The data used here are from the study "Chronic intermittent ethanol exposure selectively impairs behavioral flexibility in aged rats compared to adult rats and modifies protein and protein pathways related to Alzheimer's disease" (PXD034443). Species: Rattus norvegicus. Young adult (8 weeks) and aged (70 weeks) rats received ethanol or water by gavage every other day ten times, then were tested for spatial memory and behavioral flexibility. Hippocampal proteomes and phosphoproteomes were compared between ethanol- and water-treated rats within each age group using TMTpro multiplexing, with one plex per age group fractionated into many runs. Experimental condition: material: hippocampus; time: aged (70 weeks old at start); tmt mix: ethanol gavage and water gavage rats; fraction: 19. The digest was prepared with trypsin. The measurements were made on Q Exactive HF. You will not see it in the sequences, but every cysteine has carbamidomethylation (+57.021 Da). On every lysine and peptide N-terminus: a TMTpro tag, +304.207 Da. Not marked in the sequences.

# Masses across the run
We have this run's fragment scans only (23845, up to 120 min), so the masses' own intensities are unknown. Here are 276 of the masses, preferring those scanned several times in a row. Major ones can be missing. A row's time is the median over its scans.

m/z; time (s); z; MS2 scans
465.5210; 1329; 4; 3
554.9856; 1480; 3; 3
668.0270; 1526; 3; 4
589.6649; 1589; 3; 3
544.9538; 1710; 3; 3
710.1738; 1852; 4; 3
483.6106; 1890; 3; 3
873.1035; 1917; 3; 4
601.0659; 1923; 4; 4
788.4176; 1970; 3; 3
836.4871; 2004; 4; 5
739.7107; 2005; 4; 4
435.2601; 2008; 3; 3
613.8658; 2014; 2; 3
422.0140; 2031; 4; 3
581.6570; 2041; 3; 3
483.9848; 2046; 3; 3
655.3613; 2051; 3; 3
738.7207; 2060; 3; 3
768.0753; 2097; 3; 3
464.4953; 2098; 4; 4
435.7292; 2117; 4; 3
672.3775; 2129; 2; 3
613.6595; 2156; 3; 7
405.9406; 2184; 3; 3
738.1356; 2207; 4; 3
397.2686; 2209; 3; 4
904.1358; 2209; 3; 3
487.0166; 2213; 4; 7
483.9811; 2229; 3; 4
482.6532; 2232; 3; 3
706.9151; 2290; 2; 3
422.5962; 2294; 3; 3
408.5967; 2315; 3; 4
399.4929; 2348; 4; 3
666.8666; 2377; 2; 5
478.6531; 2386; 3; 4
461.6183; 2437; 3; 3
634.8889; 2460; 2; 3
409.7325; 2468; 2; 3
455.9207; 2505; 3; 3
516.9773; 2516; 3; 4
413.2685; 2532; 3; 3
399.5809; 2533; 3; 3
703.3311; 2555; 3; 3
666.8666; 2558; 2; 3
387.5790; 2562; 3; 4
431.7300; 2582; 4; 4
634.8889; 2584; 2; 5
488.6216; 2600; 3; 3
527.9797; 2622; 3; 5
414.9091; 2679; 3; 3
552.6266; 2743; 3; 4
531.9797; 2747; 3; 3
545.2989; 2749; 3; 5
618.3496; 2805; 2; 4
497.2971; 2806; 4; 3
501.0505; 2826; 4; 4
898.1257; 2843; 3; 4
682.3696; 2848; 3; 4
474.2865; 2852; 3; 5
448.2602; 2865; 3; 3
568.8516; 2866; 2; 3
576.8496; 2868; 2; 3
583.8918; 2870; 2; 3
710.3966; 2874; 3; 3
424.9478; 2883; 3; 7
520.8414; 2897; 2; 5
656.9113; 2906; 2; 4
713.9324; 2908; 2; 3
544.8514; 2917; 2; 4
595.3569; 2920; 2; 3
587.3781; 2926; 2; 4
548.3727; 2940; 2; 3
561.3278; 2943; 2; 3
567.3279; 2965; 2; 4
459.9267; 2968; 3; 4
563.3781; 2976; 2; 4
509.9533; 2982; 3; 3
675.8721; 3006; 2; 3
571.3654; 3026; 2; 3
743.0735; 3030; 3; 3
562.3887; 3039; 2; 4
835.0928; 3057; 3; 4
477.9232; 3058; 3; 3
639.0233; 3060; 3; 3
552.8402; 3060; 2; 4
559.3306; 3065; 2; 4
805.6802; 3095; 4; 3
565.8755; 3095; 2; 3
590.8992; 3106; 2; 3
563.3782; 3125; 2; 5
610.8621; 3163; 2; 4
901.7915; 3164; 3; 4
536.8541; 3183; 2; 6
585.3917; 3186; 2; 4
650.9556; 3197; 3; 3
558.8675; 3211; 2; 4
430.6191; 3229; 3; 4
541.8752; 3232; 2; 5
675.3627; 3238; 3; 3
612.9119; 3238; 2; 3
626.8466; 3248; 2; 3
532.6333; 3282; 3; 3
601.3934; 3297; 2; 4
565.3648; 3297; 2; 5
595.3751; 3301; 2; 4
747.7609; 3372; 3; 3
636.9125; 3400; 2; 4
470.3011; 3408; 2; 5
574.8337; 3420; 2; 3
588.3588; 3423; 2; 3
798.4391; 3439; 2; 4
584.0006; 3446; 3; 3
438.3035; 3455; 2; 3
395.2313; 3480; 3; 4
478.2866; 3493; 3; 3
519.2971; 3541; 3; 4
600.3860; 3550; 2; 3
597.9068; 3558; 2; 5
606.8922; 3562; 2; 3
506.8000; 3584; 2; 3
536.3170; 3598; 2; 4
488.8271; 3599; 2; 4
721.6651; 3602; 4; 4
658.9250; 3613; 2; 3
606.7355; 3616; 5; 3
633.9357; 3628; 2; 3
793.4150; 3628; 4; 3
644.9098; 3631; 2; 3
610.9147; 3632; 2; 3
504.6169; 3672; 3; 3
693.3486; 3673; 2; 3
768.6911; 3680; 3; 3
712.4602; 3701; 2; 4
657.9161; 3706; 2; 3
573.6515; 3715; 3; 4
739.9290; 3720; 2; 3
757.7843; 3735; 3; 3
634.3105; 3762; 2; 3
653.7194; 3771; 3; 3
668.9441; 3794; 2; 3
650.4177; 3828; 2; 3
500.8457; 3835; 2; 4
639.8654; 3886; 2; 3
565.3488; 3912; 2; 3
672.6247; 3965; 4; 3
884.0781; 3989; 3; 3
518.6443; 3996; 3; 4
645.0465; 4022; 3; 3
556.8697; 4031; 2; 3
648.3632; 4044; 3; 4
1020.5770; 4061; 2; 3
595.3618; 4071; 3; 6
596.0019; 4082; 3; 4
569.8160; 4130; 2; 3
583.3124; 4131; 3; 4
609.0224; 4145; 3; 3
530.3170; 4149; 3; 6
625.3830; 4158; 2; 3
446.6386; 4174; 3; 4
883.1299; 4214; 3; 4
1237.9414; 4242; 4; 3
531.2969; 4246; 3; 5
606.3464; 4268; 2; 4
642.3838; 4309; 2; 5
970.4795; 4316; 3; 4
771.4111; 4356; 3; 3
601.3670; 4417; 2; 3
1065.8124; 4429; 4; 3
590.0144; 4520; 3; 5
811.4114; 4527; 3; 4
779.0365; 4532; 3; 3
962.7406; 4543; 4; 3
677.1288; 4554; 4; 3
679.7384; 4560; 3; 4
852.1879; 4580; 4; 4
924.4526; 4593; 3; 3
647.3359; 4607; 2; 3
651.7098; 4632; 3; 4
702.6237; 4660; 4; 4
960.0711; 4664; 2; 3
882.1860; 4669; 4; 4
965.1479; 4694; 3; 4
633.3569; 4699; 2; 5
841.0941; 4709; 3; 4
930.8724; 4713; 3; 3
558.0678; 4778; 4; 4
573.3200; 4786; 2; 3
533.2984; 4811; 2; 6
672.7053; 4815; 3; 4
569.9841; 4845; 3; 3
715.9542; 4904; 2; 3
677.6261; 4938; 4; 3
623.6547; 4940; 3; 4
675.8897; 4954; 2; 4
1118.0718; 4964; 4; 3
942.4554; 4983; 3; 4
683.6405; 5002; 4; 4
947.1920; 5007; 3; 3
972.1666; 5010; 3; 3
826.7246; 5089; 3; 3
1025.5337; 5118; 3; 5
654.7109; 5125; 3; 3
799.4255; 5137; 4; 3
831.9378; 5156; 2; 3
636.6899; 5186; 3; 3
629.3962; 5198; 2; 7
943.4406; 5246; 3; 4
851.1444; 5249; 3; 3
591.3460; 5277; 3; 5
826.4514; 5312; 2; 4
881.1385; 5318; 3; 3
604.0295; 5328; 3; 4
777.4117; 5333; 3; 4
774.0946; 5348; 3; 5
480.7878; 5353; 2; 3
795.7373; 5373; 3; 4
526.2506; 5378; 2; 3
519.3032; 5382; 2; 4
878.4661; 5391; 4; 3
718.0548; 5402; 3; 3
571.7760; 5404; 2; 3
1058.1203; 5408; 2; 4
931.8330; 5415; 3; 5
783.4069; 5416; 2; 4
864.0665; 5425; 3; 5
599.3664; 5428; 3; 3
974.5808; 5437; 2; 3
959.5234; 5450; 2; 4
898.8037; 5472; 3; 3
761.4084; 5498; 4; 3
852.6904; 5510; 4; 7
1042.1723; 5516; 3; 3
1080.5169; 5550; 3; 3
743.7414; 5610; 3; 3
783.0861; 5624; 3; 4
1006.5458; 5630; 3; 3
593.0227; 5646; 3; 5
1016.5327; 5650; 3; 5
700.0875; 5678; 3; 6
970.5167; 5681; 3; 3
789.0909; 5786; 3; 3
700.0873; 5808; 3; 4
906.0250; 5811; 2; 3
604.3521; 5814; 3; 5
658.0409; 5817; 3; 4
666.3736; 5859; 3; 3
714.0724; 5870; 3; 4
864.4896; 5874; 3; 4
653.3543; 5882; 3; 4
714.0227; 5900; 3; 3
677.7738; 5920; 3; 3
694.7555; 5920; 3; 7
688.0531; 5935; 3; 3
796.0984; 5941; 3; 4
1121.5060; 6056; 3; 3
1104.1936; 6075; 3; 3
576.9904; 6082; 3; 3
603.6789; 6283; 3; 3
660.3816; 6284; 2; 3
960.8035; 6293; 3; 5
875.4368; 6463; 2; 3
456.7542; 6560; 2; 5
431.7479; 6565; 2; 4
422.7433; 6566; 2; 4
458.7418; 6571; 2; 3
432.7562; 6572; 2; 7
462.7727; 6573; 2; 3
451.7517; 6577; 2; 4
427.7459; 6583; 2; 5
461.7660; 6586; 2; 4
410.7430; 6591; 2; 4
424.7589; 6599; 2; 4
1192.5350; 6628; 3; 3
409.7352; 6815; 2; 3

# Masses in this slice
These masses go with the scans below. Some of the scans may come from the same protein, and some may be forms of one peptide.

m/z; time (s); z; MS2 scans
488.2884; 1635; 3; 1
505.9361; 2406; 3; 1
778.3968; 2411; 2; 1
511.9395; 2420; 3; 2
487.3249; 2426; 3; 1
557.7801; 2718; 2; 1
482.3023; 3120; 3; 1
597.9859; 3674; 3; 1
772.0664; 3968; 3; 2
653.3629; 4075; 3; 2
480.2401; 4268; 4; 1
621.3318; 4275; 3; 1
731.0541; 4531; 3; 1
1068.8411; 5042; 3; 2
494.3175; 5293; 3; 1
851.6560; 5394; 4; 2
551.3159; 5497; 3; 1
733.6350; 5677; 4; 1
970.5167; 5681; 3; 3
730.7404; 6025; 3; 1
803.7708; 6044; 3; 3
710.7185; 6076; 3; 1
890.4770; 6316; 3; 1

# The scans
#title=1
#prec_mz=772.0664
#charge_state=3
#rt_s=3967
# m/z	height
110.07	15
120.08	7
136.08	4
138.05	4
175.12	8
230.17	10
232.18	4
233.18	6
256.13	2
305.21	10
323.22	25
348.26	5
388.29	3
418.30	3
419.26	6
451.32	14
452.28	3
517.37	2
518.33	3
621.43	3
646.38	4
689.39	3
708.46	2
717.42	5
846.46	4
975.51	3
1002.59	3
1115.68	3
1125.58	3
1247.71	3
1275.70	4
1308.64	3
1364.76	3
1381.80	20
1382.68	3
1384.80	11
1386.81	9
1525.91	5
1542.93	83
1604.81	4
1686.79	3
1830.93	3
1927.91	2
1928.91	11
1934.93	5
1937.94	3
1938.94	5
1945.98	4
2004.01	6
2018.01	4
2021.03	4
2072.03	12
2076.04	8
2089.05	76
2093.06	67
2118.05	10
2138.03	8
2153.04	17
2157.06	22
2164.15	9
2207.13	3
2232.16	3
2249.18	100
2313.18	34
Annotation: y1+ 451.32, y3+ 621.43, y4+ 708.46, b1+ 419.26, b2+ 518.33, b3+ 646.38, b4+ 717.42, b5+ 846.46, b6+ 975.51, y12-CH4SO+ 1604.81, b9-CH4SO+ 1308.64, b13-CH4SO+ 1686.79, immonium F 120.08, intact tag 305.21
Potential peptides:
* NVQAEEM[+15.9949]VEFSSGLK + a sodium ion in place of a proton (+21.982 Da) (site open)	40%
Source protein: ATP synthase F(1) complex subunit alpha, mitochondrial (Atp5f1a, P15999), if the peptide is right

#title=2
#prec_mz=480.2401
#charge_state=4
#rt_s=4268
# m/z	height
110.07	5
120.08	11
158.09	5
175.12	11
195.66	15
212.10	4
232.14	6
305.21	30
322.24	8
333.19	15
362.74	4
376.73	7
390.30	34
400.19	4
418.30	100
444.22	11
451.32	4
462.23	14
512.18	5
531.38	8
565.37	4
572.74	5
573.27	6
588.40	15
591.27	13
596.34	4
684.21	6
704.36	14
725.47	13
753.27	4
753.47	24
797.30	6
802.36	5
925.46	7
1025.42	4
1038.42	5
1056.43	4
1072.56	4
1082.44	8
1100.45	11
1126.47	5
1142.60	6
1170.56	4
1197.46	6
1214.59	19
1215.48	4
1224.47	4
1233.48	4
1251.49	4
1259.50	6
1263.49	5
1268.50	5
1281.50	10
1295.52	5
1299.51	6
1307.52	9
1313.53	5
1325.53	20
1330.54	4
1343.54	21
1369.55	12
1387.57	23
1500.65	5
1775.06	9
Annotation: y1+ 175.12, y2+ 232.14, y3+ 333.19, y4+ 462.23, y5+ 591.27, y6+ 704.36, y10++ 572.74, y11+ 1259.50, y12+ 1330.54, y13+ 1387.57, y14+ 1500.65, b1+ 418.30, b2+ 531.38, b3+ 588.40, b9+ 1214.59, y1-NH3+ 158.09, y4-H2O+ 444.22, y5-H2O+ 573.27, y9-H2O+ 1025.42, y10-H2O+ 1126.47, y13-H2O+ 1369.55, a1+ 390.30, intact tag 305.21
Potential peptides:
* ILGADTSVDLEETGR with a calcium ion in place of two protons (+37.947 Da) (unlocalised)	90%
Source protein: ATP synthase F(1) complex subunit alpha, mitochondrial (Atp5f1a, P15999)

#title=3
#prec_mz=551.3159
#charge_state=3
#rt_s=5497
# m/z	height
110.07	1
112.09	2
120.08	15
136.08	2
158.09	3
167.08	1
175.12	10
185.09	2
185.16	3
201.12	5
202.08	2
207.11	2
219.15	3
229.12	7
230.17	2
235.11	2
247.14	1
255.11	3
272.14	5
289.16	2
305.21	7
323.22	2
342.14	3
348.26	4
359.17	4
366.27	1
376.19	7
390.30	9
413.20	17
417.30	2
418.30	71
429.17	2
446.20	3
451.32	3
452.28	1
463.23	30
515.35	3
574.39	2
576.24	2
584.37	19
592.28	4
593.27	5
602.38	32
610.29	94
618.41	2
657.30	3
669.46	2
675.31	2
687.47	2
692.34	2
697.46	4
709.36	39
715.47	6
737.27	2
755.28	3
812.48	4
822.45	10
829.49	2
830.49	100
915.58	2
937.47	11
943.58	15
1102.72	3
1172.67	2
Annotation: y1+ 175.12, y2+ 289.16, y3+ 376.19, y4+ 463.23, y5+ 610.29, y6+ 709.36, y7+ 822.45, y8+ 937.47, b1+ 418.30, b2+ 515.35, b3+ 602.38, b4+ 715.47, b5+ 830.49, b6+ 943.58, y1-NH3+ 158.09, y2-NH3+ 272.14, y3-NH3+ 359.17, y4-NH3+ 446.20, y5-H2O+ 592.28, y5-NH3+ 593.27, y6-NH3+ 692.34, b3-H2O+ 584.37, b4-H2O+ 697.46, b5-H2O+ 812.48, a1+ 390.30, a3+ 574.39, a4+ 687.47, a6+ 915.58, int. PS-H2O 167.08, int. PS 185.09, int. SL 201.12, int. SN 202.08, int. FS-CO 207.11, int. VF-CO 219.15, int. LD 229.12, int. FS 235.11, int. VF 247.14, int. PSLD 413.20, immonium R-NH3 112.09, immonium F 120.08, intact tag 305.21
Potential peptides:
* LPSLDLVFSSNR	99%
Source protein: Bridge-like lipid transfer protein family member 1 (Bltp1, F1LVK0)

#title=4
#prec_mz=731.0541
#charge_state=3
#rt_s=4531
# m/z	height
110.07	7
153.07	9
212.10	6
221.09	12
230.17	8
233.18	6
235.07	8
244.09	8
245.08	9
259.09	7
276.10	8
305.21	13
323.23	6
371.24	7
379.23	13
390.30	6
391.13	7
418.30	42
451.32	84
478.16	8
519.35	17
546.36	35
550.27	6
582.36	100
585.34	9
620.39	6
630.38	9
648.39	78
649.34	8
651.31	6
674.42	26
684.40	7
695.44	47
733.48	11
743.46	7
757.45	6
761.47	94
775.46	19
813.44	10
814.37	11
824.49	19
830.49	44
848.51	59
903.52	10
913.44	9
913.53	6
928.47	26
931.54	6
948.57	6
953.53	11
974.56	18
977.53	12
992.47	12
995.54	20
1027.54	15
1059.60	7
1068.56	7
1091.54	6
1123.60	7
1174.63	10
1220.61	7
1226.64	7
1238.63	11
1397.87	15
Annotation: y1+ 451.32, y2+ 582.36, y3+ 695.44, y4+ 824.49, y5+ 953.53, y6+ 1068.56, b1+ 418.30, b2+ 519.35, b3+ 648.39, b4+ 761.47, b5+ 848.51, b6+ 995.54, b7+ 1123.60, b8+ 1238.63, b3-H2O+ 630.38, b4-H2O+ 743.46, b5-H2O+ 830.49, b6-CH4SO+ 931.54, b6-H2O+ 977.53, b7-CH4SO+ 1059.60, b8-CH4SO+ 1174.63, b8-H2O+ 1220.61, a1+ 390.30, a3+ 620.39, a4+ 733.48, int. SM[+15.9949] 235.07, int. QD 244.09, int. DE 245.08, int. EE 259.09, int. M[+15.9949]Q 276.10, int. M[+15.9949]QD 391.13, int. SM[+15.9949]QD 478.16, intact tag 305.21
Potential peptides:
* LTELSM[+15.9949]QDEELMK	99%
Source protein: Mitochondrial import inner membrane translocase subunit Tim10 (Timm10, P62074)

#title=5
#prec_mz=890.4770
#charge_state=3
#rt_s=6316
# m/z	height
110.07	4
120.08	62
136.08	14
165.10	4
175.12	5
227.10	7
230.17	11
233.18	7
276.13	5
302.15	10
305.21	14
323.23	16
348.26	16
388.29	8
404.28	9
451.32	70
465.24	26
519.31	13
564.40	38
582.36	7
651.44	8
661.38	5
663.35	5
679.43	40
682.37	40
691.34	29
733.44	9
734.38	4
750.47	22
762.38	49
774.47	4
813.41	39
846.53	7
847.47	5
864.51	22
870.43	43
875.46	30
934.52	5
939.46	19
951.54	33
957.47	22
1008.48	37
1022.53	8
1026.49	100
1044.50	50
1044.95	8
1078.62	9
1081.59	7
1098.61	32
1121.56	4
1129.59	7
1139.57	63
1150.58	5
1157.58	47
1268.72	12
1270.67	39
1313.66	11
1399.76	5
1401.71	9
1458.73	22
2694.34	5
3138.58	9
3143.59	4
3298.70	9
Annotation: y1+ 451.32, y2+ 564.40, y3+ 679.43, y4+ 750.47, y5+ 864.51, y6+ 951.54, y7+ 1098.61, y9+ 1268.72, y10+ 1399.76, b1+ 404.28, b2+ 519.31, b3+ 682.37, b4+ 813.41, b5+ 870.43, b6+ 957.47, b7+ 1044.50, b8+ 1157.58, b9+ 1270.67, b10+ 1401.71, b11+ 1458.73, y4-NH3+ 733.44, y6-NH3+ 934.52, y7-NH3+ 1081.59, b6-H2O+ 939.46, b7-H2O+ 1026.49, b8-H2O+ 1139.57, a8+ 1129.59, int. LMG 302.15, immonium F 120.08, immonium Y 136.08, intact tag 305.21
Potential peptides:
* VDYMGSSILMGIFSNADLK	99%
Source protein: Bridge-like lipid transfer protein family member 1 (Bltp1, F1LVK0)

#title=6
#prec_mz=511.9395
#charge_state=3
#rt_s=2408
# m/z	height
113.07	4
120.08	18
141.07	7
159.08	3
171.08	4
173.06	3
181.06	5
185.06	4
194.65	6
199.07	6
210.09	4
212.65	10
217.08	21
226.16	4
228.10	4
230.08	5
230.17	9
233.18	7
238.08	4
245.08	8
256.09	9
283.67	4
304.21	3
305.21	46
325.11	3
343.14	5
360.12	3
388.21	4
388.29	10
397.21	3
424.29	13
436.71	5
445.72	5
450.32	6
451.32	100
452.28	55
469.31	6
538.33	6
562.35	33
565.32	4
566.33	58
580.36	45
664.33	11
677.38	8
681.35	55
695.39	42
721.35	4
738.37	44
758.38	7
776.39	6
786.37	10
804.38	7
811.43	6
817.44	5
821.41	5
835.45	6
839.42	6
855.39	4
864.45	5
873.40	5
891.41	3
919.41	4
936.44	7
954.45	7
Annotation: y1+ 451.32, y1++ 226.16, y2+ 580.36, y3+ 695.39, b1+ 452.28, b2+ 566.33, b3+ 681.35, b4+ 738.37, b5+ 839.42, b6+ 954.45, y2-H2O+ 562.35, y3-H2O+ 677.38, y5-H2O+ 835.45, b3-NH3+ 664.33, b4-NH3+ 721.35, b5-H2O+ 821.41, b6-H2O+ 936.44, a1+ 424.29, a2+ 538.33, a5+ 811.43, int. GT-H2O 141.07, int. GT 159.08, int. DG 173.06, int. TD-H2O 199.07, int. TD 217.08, int. ND 230.08, int. DE 245.08, immonium F 120.08, intact tag 305.21
Potential peptides:
* FNDGTDEK	99%
Source protein: ATP synthase F(1) complex subunit alpha, mitochondrial (Atp5f1a, P15999)

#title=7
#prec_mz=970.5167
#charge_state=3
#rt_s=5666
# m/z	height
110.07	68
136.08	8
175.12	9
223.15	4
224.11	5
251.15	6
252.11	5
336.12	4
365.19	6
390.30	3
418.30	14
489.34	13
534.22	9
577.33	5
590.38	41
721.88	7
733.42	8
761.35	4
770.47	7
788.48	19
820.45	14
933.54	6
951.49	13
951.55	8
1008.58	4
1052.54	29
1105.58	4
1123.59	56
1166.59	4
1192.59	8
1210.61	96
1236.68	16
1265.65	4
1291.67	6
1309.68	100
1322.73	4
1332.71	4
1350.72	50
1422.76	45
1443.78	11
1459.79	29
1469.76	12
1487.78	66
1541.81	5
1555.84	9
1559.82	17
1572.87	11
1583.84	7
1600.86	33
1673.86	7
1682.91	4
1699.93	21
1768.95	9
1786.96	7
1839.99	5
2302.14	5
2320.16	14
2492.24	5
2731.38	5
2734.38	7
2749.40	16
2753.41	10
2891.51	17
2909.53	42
Annotation: y1+ 175.12, y5+ 577.33, y7+ 733.42, y8+ 820.45, y9+ 951.49, y10+ 1052.54, y12+ 1210.61, y13+ 1309.68, y14+ 1422.76, y15+ 1559.82, y16+ 1673.86, y22+ 2320.16, y24+ 2492.24, b1+ 418.30, b2+ 489.34, b3+ 590.38, b5+ 788.48, b6+ 951.55, b8+ 1123.59, b9+ 1236.68, b10+ 1350.72, b11+ 1487.78, b12+ 1600.86, b13+ 1699.93, b14+ 1786.96, y12-H2O+ 1192.59, y13-H2O+ 1291.67, y15-H2O+ 1541.81, y22-H2O+ 2302.14, b5-H2O+ 770.47, b6-H2O+ 933.54, b8-H2O+ 1105.58, b10-H2O+ 1332.71, b11-H2O+ 1469.76, b12-NH3+ 1583.84, b13-NH3+ 1682.91, b14-H2O+ 1768.95, b15-H2O+ 1839.99, a1+ 390.30, a10+ 1322.73, a11+ 1459.79, a12+ 1572.87, prec+ 2909.53, int. HL-CO 223.15, int. NH-CO 224.11, int. HL 251.15, int. NH 252.11, int. YGD 336.12, int. LNH 365.19, int. PTYGD 534.22, immonium H 110.07, immonium Y 136.08
Potential peptides:
* LATPTYGDLNHLVSATMSGVTTSLR	99%
Source protein: Tubulin beta-3 chain (Tubb3, Q4QRB4)

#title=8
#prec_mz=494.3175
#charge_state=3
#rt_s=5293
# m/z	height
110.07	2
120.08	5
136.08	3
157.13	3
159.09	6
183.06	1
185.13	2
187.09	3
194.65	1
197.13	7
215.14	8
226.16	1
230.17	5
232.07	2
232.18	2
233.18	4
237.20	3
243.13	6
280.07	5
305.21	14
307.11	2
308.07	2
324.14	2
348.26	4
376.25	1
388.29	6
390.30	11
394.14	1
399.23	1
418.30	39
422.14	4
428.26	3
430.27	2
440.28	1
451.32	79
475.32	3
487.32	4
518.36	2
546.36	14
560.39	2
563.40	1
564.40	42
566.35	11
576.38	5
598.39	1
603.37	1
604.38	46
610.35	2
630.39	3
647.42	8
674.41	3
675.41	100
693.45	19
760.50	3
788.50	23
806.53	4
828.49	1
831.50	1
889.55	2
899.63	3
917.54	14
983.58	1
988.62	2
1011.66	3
Annotation: y1+ 451.32, y1++ 226.16, y2+ 564.40, y3+ 693.45, y4+ 806.53, b1+ 418.30, b2+ 604.38, b3+ 675.41, b4+ 788.50, b5+ 917.54, a1+ 390.30, a2+ 576.38, a3+ 647.42, a4+ 760.50, a5+ 889.55, int. AL-CO 157.13, int. AL 185.13, int. LE-CO 215.14, int. LE 243.13, immonium W 159.09, intact tag 305.21
Potential peptides:
* IWALELK	99%
Source protein: WD repeat and SOCS box-containing protein 2 (Wsb2, A6J1N7)

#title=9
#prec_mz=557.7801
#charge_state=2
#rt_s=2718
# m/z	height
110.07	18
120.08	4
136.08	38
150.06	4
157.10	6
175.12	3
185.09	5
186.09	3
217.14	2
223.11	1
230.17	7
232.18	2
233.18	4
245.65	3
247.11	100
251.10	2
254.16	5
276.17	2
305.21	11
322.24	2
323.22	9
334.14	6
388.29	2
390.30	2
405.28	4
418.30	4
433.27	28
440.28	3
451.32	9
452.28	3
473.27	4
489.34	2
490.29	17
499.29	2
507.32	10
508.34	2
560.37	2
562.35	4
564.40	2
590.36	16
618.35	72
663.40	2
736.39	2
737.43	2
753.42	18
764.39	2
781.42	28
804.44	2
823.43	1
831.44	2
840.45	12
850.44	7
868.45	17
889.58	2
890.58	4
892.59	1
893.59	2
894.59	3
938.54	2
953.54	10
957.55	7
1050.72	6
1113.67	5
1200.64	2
Annotation: y1+ 150.06, y2+ 247.11, y3+ 334.14, b1+ 433.27, b2+ 490.29, b3+ 618.35, b4+ 781.42, b5+ 868.45, b2-NH3+ 473.27, b4-NH3+ 764.39, b5-H2O+ 850.44, a1+ 405.28, a3+ 590.36, a4+ 753.42, a5+ 840.45, int. SP-CO 157.10, int. SP 185.09, int. GQ 186.09, int. YS-CO 223.11, int. YS 251.10, immonium Y 136.08, intact tag 305.21
Potential peptides:
* QGQYSPM	99%
Source protein: ATP synthase F(1) complex subunit alpha, mitochondrial (Atp5f1a, P15999)

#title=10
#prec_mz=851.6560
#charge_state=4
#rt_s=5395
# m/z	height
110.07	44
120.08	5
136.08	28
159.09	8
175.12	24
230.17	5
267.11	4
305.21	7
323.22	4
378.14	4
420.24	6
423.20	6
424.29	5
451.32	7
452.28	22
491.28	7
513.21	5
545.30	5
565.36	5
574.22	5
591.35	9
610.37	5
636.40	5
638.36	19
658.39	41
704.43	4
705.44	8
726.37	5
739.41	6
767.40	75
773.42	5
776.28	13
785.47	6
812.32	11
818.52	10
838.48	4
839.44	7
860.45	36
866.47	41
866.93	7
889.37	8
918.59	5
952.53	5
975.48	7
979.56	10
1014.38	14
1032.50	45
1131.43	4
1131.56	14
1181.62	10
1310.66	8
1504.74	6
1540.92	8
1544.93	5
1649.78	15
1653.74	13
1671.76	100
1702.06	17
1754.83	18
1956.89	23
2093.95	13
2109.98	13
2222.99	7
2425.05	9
Annotation: y1+ 175.12, y4+ 545.30, y5+ 658.39, y6+ 773.42, y7+ 860.45, y8+ 975.48, y9+ 1032.50, y10+ 1131.56, y15+ 1649.78, y18+ 1956.89, y19+ 2093.95, y20+ 2222.99, y22+ 2425.05, b1+ 452.28, b2+ 638.36, b3+ 767.40, b4+ 866.47, b5+ 979.56, b7+ 1181.62, b8+ 1310.66, b10+ 1504.74, b12+ 1754.83, b16+ 2109.98, a1+ 424.29, a2+ 610.37, a3+ 739.41, a4+ 838.48, int. EH 267.11, immonium H 110.07, immonium F 120.08, immonium Y 136.08, immonium W 159.09, intact tag 305.21
Potential peptides:
* FWEVISDEHGIDPSGNYVGDSDLQLER + a sodium ion in place of a proton (+21.982 Da) (site open)	90%
Source protein: Tubulin beta-3 chain (Tubb3, Q4QRB4)

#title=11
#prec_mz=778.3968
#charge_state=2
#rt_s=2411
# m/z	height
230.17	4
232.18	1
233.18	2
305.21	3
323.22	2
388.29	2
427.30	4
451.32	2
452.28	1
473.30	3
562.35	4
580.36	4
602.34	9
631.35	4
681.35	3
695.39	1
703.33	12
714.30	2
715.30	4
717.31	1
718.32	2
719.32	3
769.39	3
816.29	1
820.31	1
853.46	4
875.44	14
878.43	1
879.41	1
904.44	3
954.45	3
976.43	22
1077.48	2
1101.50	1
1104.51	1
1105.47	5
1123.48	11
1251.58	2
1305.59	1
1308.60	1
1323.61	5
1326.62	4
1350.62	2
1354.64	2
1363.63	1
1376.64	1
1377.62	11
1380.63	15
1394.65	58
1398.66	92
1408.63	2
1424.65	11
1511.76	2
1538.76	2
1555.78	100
Annotation: y1+ 451.32, y2+ 580.36, y3+ 695.39, y5+ 853.46, y7+ 1104.51, b1+ 452.28, b3+ 703.33, b6+ 976.43, b7+ 1105.47, y2-H2O+ 562.35, a7+ 1077.48, prec-H2O++ 769.39, prec+ 1555.78, intact tag 305.21
Potential peptides:
* FNDGTDEK + a sodium ion in place of a proton (+21.982 Da) (site open)	40%
Source protein: ATP synthase F(1) complex subunit alpha, mitochondrial (Atp5f1a, P15999), if the peptide is right

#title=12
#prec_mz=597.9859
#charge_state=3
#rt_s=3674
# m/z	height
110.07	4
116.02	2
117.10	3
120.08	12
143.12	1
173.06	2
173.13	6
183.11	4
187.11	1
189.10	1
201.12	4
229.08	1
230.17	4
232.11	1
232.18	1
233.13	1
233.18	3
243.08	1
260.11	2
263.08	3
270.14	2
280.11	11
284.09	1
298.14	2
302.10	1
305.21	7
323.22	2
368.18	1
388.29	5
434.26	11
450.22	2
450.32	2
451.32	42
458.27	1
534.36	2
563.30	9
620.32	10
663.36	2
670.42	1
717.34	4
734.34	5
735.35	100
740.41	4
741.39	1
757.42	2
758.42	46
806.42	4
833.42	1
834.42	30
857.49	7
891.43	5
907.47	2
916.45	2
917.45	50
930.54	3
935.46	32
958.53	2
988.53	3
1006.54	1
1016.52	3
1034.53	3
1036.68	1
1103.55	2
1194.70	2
Annotation: y1+ 451.32, y3+ 758.42, y4+ 857.49, y5+ 958.53, b1+ 434.26, b2+ 563.30, b3+ 620.32, b4+ 735.35, b5+ 834.42, b6+ 935.46, b7+ 1034.53, y3-H2O+ 740.41, y3-NH3+ 741.39, b4-H2O+ 717.34, b6-H2O+ 917.45, b7-H2O+ 1016.52, a5+ 806.42, a6+ 907.47, a7+ 1006.54, int. GD 173.06, int. VT-CO 173.13, int. VT-H2O 183.11, int. VT 201.12, int. VC-CO 232.11, int. VC 260.11, int. EGD-H2O 284.09, int. EGD 302.10, immonium F 120.08, intact tag 305.21
Potential peptides:
* EEGDVTVCFK	99%
Source protein: Dynactin subunit 4 (Dctn4, Q9QUR2)

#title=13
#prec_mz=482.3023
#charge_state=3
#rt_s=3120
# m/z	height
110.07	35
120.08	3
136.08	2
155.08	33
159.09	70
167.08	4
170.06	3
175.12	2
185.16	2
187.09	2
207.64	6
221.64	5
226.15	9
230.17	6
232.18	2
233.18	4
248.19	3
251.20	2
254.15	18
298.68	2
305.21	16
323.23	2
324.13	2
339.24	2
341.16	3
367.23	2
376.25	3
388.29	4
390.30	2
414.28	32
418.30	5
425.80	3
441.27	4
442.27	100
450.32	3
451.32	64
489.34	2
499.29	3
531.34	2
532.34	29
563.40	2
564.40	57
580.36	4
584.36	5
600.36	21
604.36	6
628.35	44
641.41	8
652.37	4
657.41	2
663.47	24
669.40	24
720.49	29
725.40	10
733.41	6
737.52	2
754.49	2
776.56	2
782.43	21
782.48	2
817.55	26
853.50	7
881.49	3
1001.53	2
Annotation: y1+ 451.32, y2+ 564.40, y3+ 663.47, y4+ 720.49, y5+ 817.55, b1+ 442.27, b1++ 221.64, b2+ 628.35, b3+ 725.40, b4+ 782.43, b5+ 881.49, a1+ 414.28, a2+ 600.36, a5+ 853.50, int. PG 155.08, int. PGV 254.15, int. WPG 341.16, int. PGVL 367.23, immonium H 110.07, immonium W 159.09, intact tag 305.21
Potential peptides:
* HWPGVLK	99%
Source protein: Bridge-like lipid transfer protein family member 1 (Bltp1, F1LVK0)

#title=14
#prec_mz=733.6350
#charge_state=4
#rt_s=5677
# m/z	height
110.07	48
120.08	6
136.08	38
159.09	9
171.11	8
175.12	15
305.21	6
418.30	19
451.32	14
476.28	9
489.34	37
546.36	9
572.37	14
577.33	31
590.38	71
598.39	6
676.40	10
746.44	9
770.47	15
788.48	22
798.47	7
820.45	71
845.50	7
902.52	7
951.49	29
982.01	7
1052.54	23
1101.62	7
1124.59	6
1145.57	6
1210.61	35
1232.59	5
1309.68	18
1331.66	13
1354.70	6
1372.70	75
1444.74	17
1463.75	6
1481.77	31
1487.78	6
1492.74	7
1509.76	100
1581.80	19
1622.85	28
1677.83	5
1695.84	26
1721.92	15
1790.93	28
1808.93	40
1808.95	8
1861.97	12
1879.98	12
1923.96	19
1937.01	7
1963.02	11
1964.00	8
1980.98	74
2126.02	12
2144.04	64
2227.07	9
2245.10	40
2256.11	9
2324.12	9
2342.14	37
Annotation: none made
Potential peptides: no peptide assigned

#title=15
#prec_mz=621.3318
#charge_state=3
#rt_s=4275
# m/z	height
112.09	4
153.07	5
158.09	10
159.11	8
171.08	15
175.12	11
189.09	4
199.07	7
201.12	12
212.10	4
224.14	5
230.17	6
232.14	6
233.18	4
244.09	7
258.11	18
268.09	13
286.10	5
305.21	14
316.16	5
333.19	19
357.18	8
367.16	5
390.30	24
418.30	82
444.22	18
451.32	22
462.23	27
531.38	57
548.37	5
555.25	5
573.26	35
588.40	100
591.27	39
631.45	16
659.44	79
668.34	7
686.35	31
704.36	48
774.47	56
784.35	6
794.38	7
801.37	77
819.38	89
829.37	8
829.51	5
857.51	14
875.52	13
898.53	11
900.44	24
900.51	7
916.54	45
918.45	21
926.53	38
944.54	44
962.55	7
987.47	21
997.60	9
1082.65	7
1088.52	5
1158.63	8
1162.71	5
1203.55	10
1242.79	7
Annotation: y1+ 175.12, y2+ 232.14, y3+ 333.19, y4+ 462.23, y5+ 591.27, y6+ 704.36, y7+ 801.37, y8+ 900.44, y9+ 987.47, y10+ 1088.52, y11+ 1203.55, b1+ 418.30, b2+ 531.38, b3+ 588.40, b4+ 659.44, b5+ 774.47, b6+ 875.52, b7+ 962.55, b9+ 1158.63, y1-NH3+ 158.09, y3-NH3+ 316.16, y4-H2O+ 444.22, y5-H2O+ 573.26, y6-H2O+ 686.35, y7-NH3+ 784.35, b6-H2O+ 857.51, b7-H2O+ 944.54, a1+ 390.30, a4+ 631.45, int. TS-H2O 171.08, int. TS 189.09, int. GAD 244.09, int. LGAD 357.18, immonium R-NH3 112.09, intact tag 305.21
Potential peptides:
* ILGADTSVD[-18.0106]LEETGR	50%
* ILGADTS[-18.0106]VDLEETGR	35%
* ILGADTSVDLE[-18.0106]ETGR	5%
The site of the modification is ambiguous.
Source protein: ATP synthase F(1) complex subunit alpha, mitochondrial (Atp5f1a, P15999)

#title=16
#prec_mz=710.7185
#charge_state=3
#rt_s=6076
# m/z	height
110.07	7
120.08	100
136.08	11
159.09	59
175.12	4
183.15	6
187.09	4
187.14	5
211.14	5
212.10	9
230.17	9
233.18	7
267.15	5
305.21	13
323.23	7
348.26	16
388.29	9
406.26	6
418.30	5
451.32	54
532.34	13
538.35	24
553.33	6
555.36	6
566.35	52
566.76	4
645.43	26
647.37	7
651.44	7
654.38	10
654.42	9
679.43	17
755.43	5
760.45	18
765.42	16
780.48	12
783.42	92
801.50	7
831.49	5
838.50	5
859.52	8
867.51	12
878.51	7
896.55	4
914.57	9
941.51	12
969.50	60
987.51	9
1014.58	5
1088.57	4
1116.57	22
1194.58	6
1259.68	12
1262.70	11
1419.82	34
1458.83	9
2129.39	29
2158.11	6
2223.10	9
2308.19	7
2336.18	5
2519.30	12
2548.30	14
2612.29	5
Annotation: y1+ 451.32, y2+ 566.35, y3+ 679.43, y4+ 780.48, y5+ 867.51, y6+ 1014.58, b1+ 406.26, b2+ 553.33, b3+ 654.38, b4+ 783.42, b5+ 969.50, b6+ 1116.57, b4-H2O+ 765.42, a4+ 755.43, a5+ 941.51, a6+ 1088.57, immonium F 120.08, immonium W 159.09, intact tag 305.21
Potential peptides:
* TFTEWFFSTIDK	99%
Source protein: Signal-induced proliferation-associated 1-like protein 2 (Sipa1l2, Q5JCS6)

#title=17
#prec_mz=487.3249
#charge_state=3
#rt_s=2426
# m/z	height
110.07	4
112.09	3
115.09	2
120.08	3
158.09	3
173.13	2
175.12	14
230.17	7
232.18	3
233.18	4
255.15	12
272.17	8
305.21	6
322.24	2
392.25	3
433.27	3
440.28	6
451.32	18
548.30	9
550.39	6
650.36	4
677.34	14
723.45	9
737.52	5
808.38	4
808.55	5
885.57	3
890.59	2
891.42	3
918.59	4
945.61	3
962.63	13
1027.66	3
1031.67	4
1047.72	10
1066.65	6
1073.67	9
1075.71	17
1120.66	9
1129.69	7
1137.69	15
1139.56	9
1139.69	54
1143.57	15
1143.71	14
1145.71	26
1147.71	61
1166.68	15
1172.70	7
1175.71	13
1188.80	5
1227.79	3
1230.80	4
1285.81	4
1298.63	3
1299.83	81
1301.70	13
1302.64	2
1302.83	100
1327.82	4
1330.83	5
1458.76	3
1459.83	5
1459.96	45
Annotation: y1+ 175.12, y2+ 272.17, y7+ 723.45, b1+ 737.52, b2+ 808.55, b4+ 962.63, b5+ 1075.71, b6+ 1188.80, y1-NH3+ 158.09, y2-NH3+ 255.15, b4-NH3+ 945.61, a5+ 1047.72, prec+ 1459.96, immonium R-NH3 112.09, intact tag 305.21
Potential peptides:
* KAPGIIPR	90%
Source protein: ATP synthase F(1) complex subunit alpha, mitochondrial (Atp5f1a, P15999)

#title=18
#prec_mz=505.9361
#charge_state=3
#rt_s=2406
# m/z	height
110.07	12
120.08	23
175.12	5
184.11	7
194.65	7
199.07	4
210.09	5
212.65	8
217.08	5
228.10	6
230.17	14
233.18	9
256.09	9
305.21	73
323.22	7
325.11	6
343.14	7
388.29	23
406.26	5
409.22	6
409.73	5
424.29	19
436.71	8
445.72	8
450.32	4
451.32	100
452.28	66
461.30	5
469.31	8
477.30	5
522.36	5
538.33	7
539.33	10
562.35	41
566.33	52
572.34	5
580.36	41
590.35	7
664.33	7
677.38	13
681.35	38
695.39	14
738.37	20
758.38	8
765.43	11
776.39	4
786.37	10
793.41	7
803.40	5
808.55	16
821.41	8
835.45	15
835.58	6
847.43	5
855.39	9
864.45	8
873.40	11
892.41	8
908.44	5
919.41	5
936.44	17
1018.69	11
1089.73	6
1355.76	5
Compared with scan 6, this peptide measures about 18.01 Da lighter. Recurring here: scan 6's b1+, b2+, b3+, b4+, y1+, y2+ and y3+. Moved by the same mass: that scan's b5+ to 821.41, b6+ to 936.44.
Annotation: y1+ 451.32, y2+ 580.36, y3+ 695.39, y5+ 835.45, b1+ 452.28, b2+ 566.33, b3+ 681.35, b4+ 738.37, b5+ 821.41, b6+ 936.44, y2-H2O+ 562.35, y3-H2O+ 677.38, y5-H2O++ 409.22, b3-NH3+ 664.33, b5-H2O+ 803.40, b6-NH3+ 919.41, a1+ 424.29, a2+ 538.33, a5+ 793.41, a6+ 908.44, int. T[-18.0106]D 199.07, int. DGT[-18.0106] 256.09, immonium F 120.08, intact tag 305.21
Potential peptides:
* FNDGT[-18.0106]DEK	90%
Source protein: ATP synthase F(1) complex subunit alpha, mitochondrial (Atp5f1a, P15999)

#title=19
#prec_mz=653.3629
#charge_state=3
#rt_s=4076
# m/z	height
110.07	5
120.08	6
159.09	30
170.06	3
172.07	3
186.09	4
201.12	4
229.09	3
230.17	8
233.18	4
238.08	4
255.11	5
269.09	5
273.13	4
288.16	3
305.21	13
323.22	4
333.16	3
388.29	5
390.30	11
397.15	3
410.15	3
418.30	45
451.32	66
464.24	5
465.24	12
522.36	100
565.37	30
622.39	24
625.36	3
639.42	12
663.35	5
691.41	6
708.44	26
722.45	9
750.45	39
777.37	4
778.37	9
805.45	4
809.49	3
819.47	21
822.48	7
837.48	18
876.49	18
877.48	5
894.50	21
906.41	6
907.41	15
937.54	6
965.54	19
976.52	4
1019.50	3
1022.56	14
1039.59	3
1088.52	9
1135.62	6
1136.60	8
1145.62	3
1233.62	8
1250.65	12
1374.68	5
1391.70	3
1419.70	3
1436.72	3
Annotation: y1+ 451.32, y2+ 522.36, y3+ 708.44, y4+ 822.48, y11+++ 465.24, b1+ 418.30, b2+ 565.37, b3+ 622.39, b4+ 750.45, b5+ 837.48, b6+ 894.50, b7+ 965.54, b8+ 1022.56, b9+ 1136.60, b10+ 1250.65, b11+ 1436.72, y3-NH3+ 691.41, y4-NH3+ 805.45, y6-NH3+ 976.52, b5-H2O+ 819.47, b6-H2O+ 876.49, b6-NH3+ 877.48, b10-NH3+ 1233.62, b11-NH3+ 1419.70, a1+ 390.30, a4+ 722.45, a5+ 809.49, a7+ 937.54, int. GN 172.07, int. GQ 186.09, int. NN 229.09, int. FGQ 333.16, immonium F 120.08, immonium W 159.09, intact tag 305.21
Potential peptides:
* IFGQSGAGNNWAK	99%
Source protein: Tubulin beta-3 chain (Tubb3, Q4QRB4)

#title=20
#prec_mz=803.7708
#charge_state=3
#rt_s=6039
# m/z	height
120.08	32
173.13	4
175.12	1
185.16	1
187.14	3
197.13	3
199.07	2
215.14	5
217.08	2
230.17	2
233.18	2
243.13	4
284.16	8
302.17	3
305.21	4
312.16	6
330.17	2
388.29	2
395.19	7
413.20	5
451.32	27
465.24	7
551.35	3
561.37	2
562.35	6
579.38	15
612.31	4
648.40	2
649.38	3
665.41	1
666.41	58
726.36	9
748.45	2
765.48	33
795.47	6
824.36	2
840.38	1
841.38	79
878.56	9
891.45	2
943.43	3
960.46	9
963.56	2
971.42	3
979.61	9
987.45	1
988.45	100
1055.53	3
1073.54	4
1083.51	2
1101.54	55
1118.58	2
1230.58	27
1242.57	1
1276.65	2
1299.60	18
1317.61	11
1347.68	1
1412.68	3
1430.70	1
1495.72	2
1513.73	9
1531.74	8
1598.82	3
Annotation: y1+ 451.32, y2+ 579.38, y3+ 666.41, y4+ 765.48, y5+ 878.56, y6+ 979.61, b1+ 465.24, b2+ 612.31, b3+ 726.36, b4+ 841.38, b5+ 988.45, b6+ 1101.54, b7+ 1230.58, b8+ 1317.61, b9+ 1430.70, b10+ 1531.74, y2-H2O+ 561.37, y2-NH3+ 562.35, y3-H2O+ 648.40, y3-NH3+ 649.38, y4-NH3+ 748.45, b4-NH3+ 824.36, b5-NH3+ 971.42, b8-H2O+ 1299.60, b9-H2O+ 1412.68, b10-H2O+ 1513.73, a5+ 960.46, a6+ 1073.54, int. LT-CO 187.14, int. LT-H2O 197.13, int. ES-H2O 199.07, int. LT 215.14, int. ES 217.08, int. IE 243.13, int. SLT-H2O 284.16, int. SLT 302.17, int. IES-H2O 312.16, int. IES 330.17, immonium F 120.08, intact tag 305.21
Potential peptides:
* CFNDFIESLTLVSQK	99%
Source protein: Large neutral amino acids transporter small subunit 2 (Slc7a8, Q9WVR6)

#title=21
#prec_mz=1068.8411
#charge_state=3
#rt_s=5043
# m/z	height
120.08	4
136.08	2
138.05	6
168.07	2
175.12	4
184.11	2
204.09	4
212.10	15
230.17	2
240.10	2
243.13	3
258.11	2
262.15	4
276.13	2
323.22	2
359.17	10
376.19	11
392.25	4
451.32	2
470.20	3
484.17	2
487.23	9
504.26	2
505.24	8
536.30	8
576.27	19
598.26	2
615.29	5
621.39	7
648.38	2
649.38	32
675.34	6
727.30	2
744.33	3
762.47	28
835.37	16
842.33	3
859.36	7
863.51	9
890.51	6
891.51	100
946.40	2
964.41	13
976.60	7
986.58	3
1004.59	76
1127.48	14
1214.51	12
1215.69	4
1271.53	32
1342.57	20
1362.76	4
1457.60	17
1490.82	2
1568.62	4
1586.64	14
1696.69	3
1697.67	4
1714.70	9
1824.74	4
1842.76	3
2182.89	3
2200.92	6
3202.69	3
Annotation: y1+ 175.12, y2+ 262.15, y3+ 376.19, y4+ 505.24, y5+ 576.27, y6+ 675.34, y7+ 835.37, y8+ 964.41, y9+ 1127.48, y10+ 1214.51, y11+ 1271.53, y12+ 1342.57, y13+ 1457.60, y14+ 1586.64, y15+ 1714.70, y16+ 1842.76, y19+ 2200.92, b1+ 392.25, b3+ 536.30, b4+ 649.38, b5+ 762.47, b6+ 891.51, b7+ 1004.59, b9+ 1215.69, b10+ 1362.76, b11+ 1490.82, y3-NH3+ 359.17, y4-H2O+ 487.23, y8-H2O+ 946.40, y14-H2O+ 1568.62, y15-H2O+ 1696.69, y15-NH3+ 1697.67, y16-H2O+ 1824.74, y19-H2O+ 2182.89, b7-H2O+ 986.58, a4+ 621.39, a6+ 863.51, a7+ 976.60, int. PN-CO 184.11, int. PN 212.10, int. QE-H2O 240.10, int. LE 243.13, int. QE 258.11, int. FQ 276.13, int. PNFQQ 615.29, int. PNFQQE 744.33, immonium F 120.08, immonium Y 136.08
Potential peptides:
* SSGILEIPNFQQEDAGSYECVAENSR	99%
Source protein: Contactin-4 (Cntn4, Q62845)

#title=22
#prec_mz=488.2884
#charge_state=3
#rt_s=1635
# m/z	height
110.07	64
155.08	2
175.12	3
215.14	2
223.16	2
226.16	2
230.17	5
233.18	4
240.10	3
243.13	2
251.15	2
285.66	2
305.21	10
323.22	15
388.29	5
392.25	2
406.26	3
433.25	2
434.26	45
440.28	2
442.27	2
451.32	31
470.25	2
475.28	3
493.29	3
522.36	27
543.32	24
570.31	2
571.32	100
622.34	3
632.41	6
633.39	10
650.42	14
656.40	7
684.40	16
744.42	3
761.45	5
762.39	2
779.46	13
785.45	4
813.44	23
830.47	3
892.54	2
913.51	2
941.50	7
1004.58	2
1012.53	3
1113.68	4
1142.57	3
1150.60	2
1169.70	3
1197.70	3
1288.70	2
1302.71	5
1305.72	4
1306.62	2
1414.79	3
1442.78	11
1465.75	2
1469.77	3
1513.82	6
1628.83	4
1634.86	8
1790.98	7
Annotation: y1+ 451.32, y1++ 226.16, y2+ 522.36, y3+ 650.42, y4+ 779.46, y5+ 892.54, b1+ 434.26, b2+ 571.32, b3+ 684.40, b4+ 813.44, b5+ 941.50, b6+ 1012.53, y3-H2O+ 632.41, y3-NH3+ 633.39, y4-H2O+ 761.45, a1+ 406.26, a2+ 543.32, a3+ 656.40, a4+ 785.45, a5+ 913.51, int. LE-CO 215.14, int. HL-CO 223.16, int. LE 243.13, int. HL 251.15, immonium H 110.07, intact tag 305.21
Potential peptides:
* EHLEQAK	99%
Source protein: WW and C2 domain containing 1 (Wwc1, A0ABK0L144)

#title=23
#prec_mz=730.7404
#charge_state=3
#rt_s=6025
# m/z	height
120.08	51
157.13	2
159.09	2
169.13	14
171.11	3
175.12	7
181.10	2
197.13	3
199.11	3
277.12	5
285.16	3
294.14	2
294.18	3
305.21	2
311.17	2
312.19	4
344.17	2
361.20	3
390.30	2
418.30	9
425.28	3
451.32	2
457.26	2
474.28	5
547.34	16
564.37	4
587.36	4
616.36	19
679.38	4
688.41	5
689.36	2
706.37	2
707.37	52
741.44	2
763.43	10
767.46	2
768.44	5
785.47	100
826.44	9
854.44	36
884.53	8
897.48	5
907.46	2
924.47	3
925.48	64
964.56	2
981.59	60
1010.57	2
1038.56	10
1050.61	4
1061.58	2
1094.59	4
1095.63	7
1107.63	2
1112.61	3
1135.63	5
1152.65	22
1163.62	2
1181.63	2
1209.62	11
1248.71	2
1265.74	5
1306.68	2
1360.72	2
Annotation: y1+ 175.12, y2+ 361.20, y3+ 474.28, y4+ 587.36, y5+ 688.41, y6+ 785.47, y7+ 884.53, y8+ 981.59, y9+ 1095.63, y10+ 1152.65, y11+ 1265.74, b1+ 418.30, b2+ 547.34, b3+ 707.37, b4+ 854.44, b5+ 925.48, b6+ 1038.56, b8+ 1209.62, b9+ 1306.68, y2-NH3+ 344.17, y3-NH3+ 457.26, y6-H2O+ 767.46, y6-NH3+ 768.44, y8-NH3+ 964.56, y10-NH3+ 1135.63, y11-NH3+ 1248.71, b3-H2O+ 689.36, b5-H2O+ 907.46, a1+ 390.30, a3+ 679.38, a4+ 826.44, a5+ 897.48, a6+ 1010.57, a8+ 1181.63, int. PV-CO 169.13, int. LG 171.11, int. PT-H2O 181.10, int. PV 197.13, int. PT 199.11, int. LGN 285.16, int. PVP 294.18, int. NPV 311.17, int. PTI 312.19, int. PTIL 425.28, immonium F 120.08, immonium W 159.09, intact tag 305.21
Potential peptides:
* LECFALGNPVPTILWR	99%
Source protein: Contactin-4 (Cntn4, Q62845)

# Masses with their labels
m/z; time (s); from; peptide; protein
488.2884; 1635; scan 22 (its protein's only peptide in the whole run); EHLEQAK; Wwc1 (rests on one peptide)
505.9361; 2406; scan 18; FNDGT[-18.0106]DEK; Atp5f1a
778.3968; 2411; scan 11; FNDGTDEK, carrying a sodium ion in place of a proton (+21.982 Da) at an undetermined site (only a guess); Atp5f1a, if the peptide is right
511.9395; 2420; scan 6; FNDGTDEK; Atp5f1a
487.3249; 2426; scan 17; KAPGIIPR; Atp5f1a
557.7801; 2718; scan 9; QGQYSPM; Atp5f1a
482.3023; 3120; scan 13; HWPGVLK; Bltp1
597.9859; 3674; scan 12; EEGDVTVCFK; Dctn4
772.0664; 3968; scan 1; NVQAEEM[+15.9949]VEFSSGLK plus a sodium ion in place of a proton (+21.982 Da), site not determined (only a guess); Atp5f1a, if the peptide is right
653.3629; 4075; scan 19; IFGQSGAGNNWAK; Tubb3
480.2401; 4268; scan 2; ILGADTSVDLEETGR + a calcium ion in place of two protons (+37.947 Da) (site open); Atp5f1a
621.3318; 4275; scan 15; ILGADTSVD[-18.0106]LEETGR (site uncertain); Atp5f1a
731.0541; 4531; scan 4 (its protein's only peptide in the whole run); LTELSM[+15.9949]QDEELMK; Timm10 (rests on one peptide)
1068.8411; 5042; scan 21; SSGILEIPNFQQEDAGSYECVAENSR; Cntn4
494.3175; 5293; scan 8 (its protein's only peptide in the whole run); IWALELK; Wsb2 (rests on one peptide)
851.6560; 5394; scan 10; FWEVISDEHGIDPSGNYVGDSDLQLER + a sodium ion in place of a proton (+21.982 Da) (site open); Tubb3
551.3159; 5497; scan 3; LPSLDLVFSSNR; Bltp1
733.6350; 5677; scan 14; unlabelled; -
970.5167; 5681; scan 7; LATPTYGDLNHLVSATMSGVTTSLR; Tubb3
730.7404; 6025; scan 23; LECFALGNPVPTILWR; Cntn4
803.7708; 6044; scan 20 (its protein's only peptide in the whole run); CFNDFIESLTLVSQK; Slc7a8 (rests on one peptide)
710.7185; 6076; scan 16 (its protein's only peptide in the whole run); TFTEWFFSTIDK; Sipa1l2 (rests on one peptide)
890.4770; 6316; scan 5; VDYMGSSILMGIFSNADLK; Bltp1

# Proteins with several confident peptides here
- Scans 2, 6, 9, 15, 17 and 18: 4 peptides of ATP synthase F(1) complex subunit alpha, mitochondrial (Atp5f1a, P15999). These scans cover residues 59-73, 175-182, 232-239 and 473-479 of its 553 residues. Scans 1 and 11 may belong here too.
- Scans 3, 5 and 13: 3 peptides of Bridge-like lipid transfer protein family member 1 (Bltp1, F1LVK0). These scans cover residues 4106-4117, 4542-4560 and 4662-4668 of its 5042 residues.
- Scans 7, 10 and 19: 3 peptides of Tubulin beta-3 chain (Tubb3, Q4QRB4). These scans cover residues 20-46, 91-103 and 217-241 of its 450 residues.
- Scans 21 and 23: 2 peptides of Contactin-4 (Cntn4, Q62845). These scans cover residues 245-260 and 276-301 of its 1026 residues.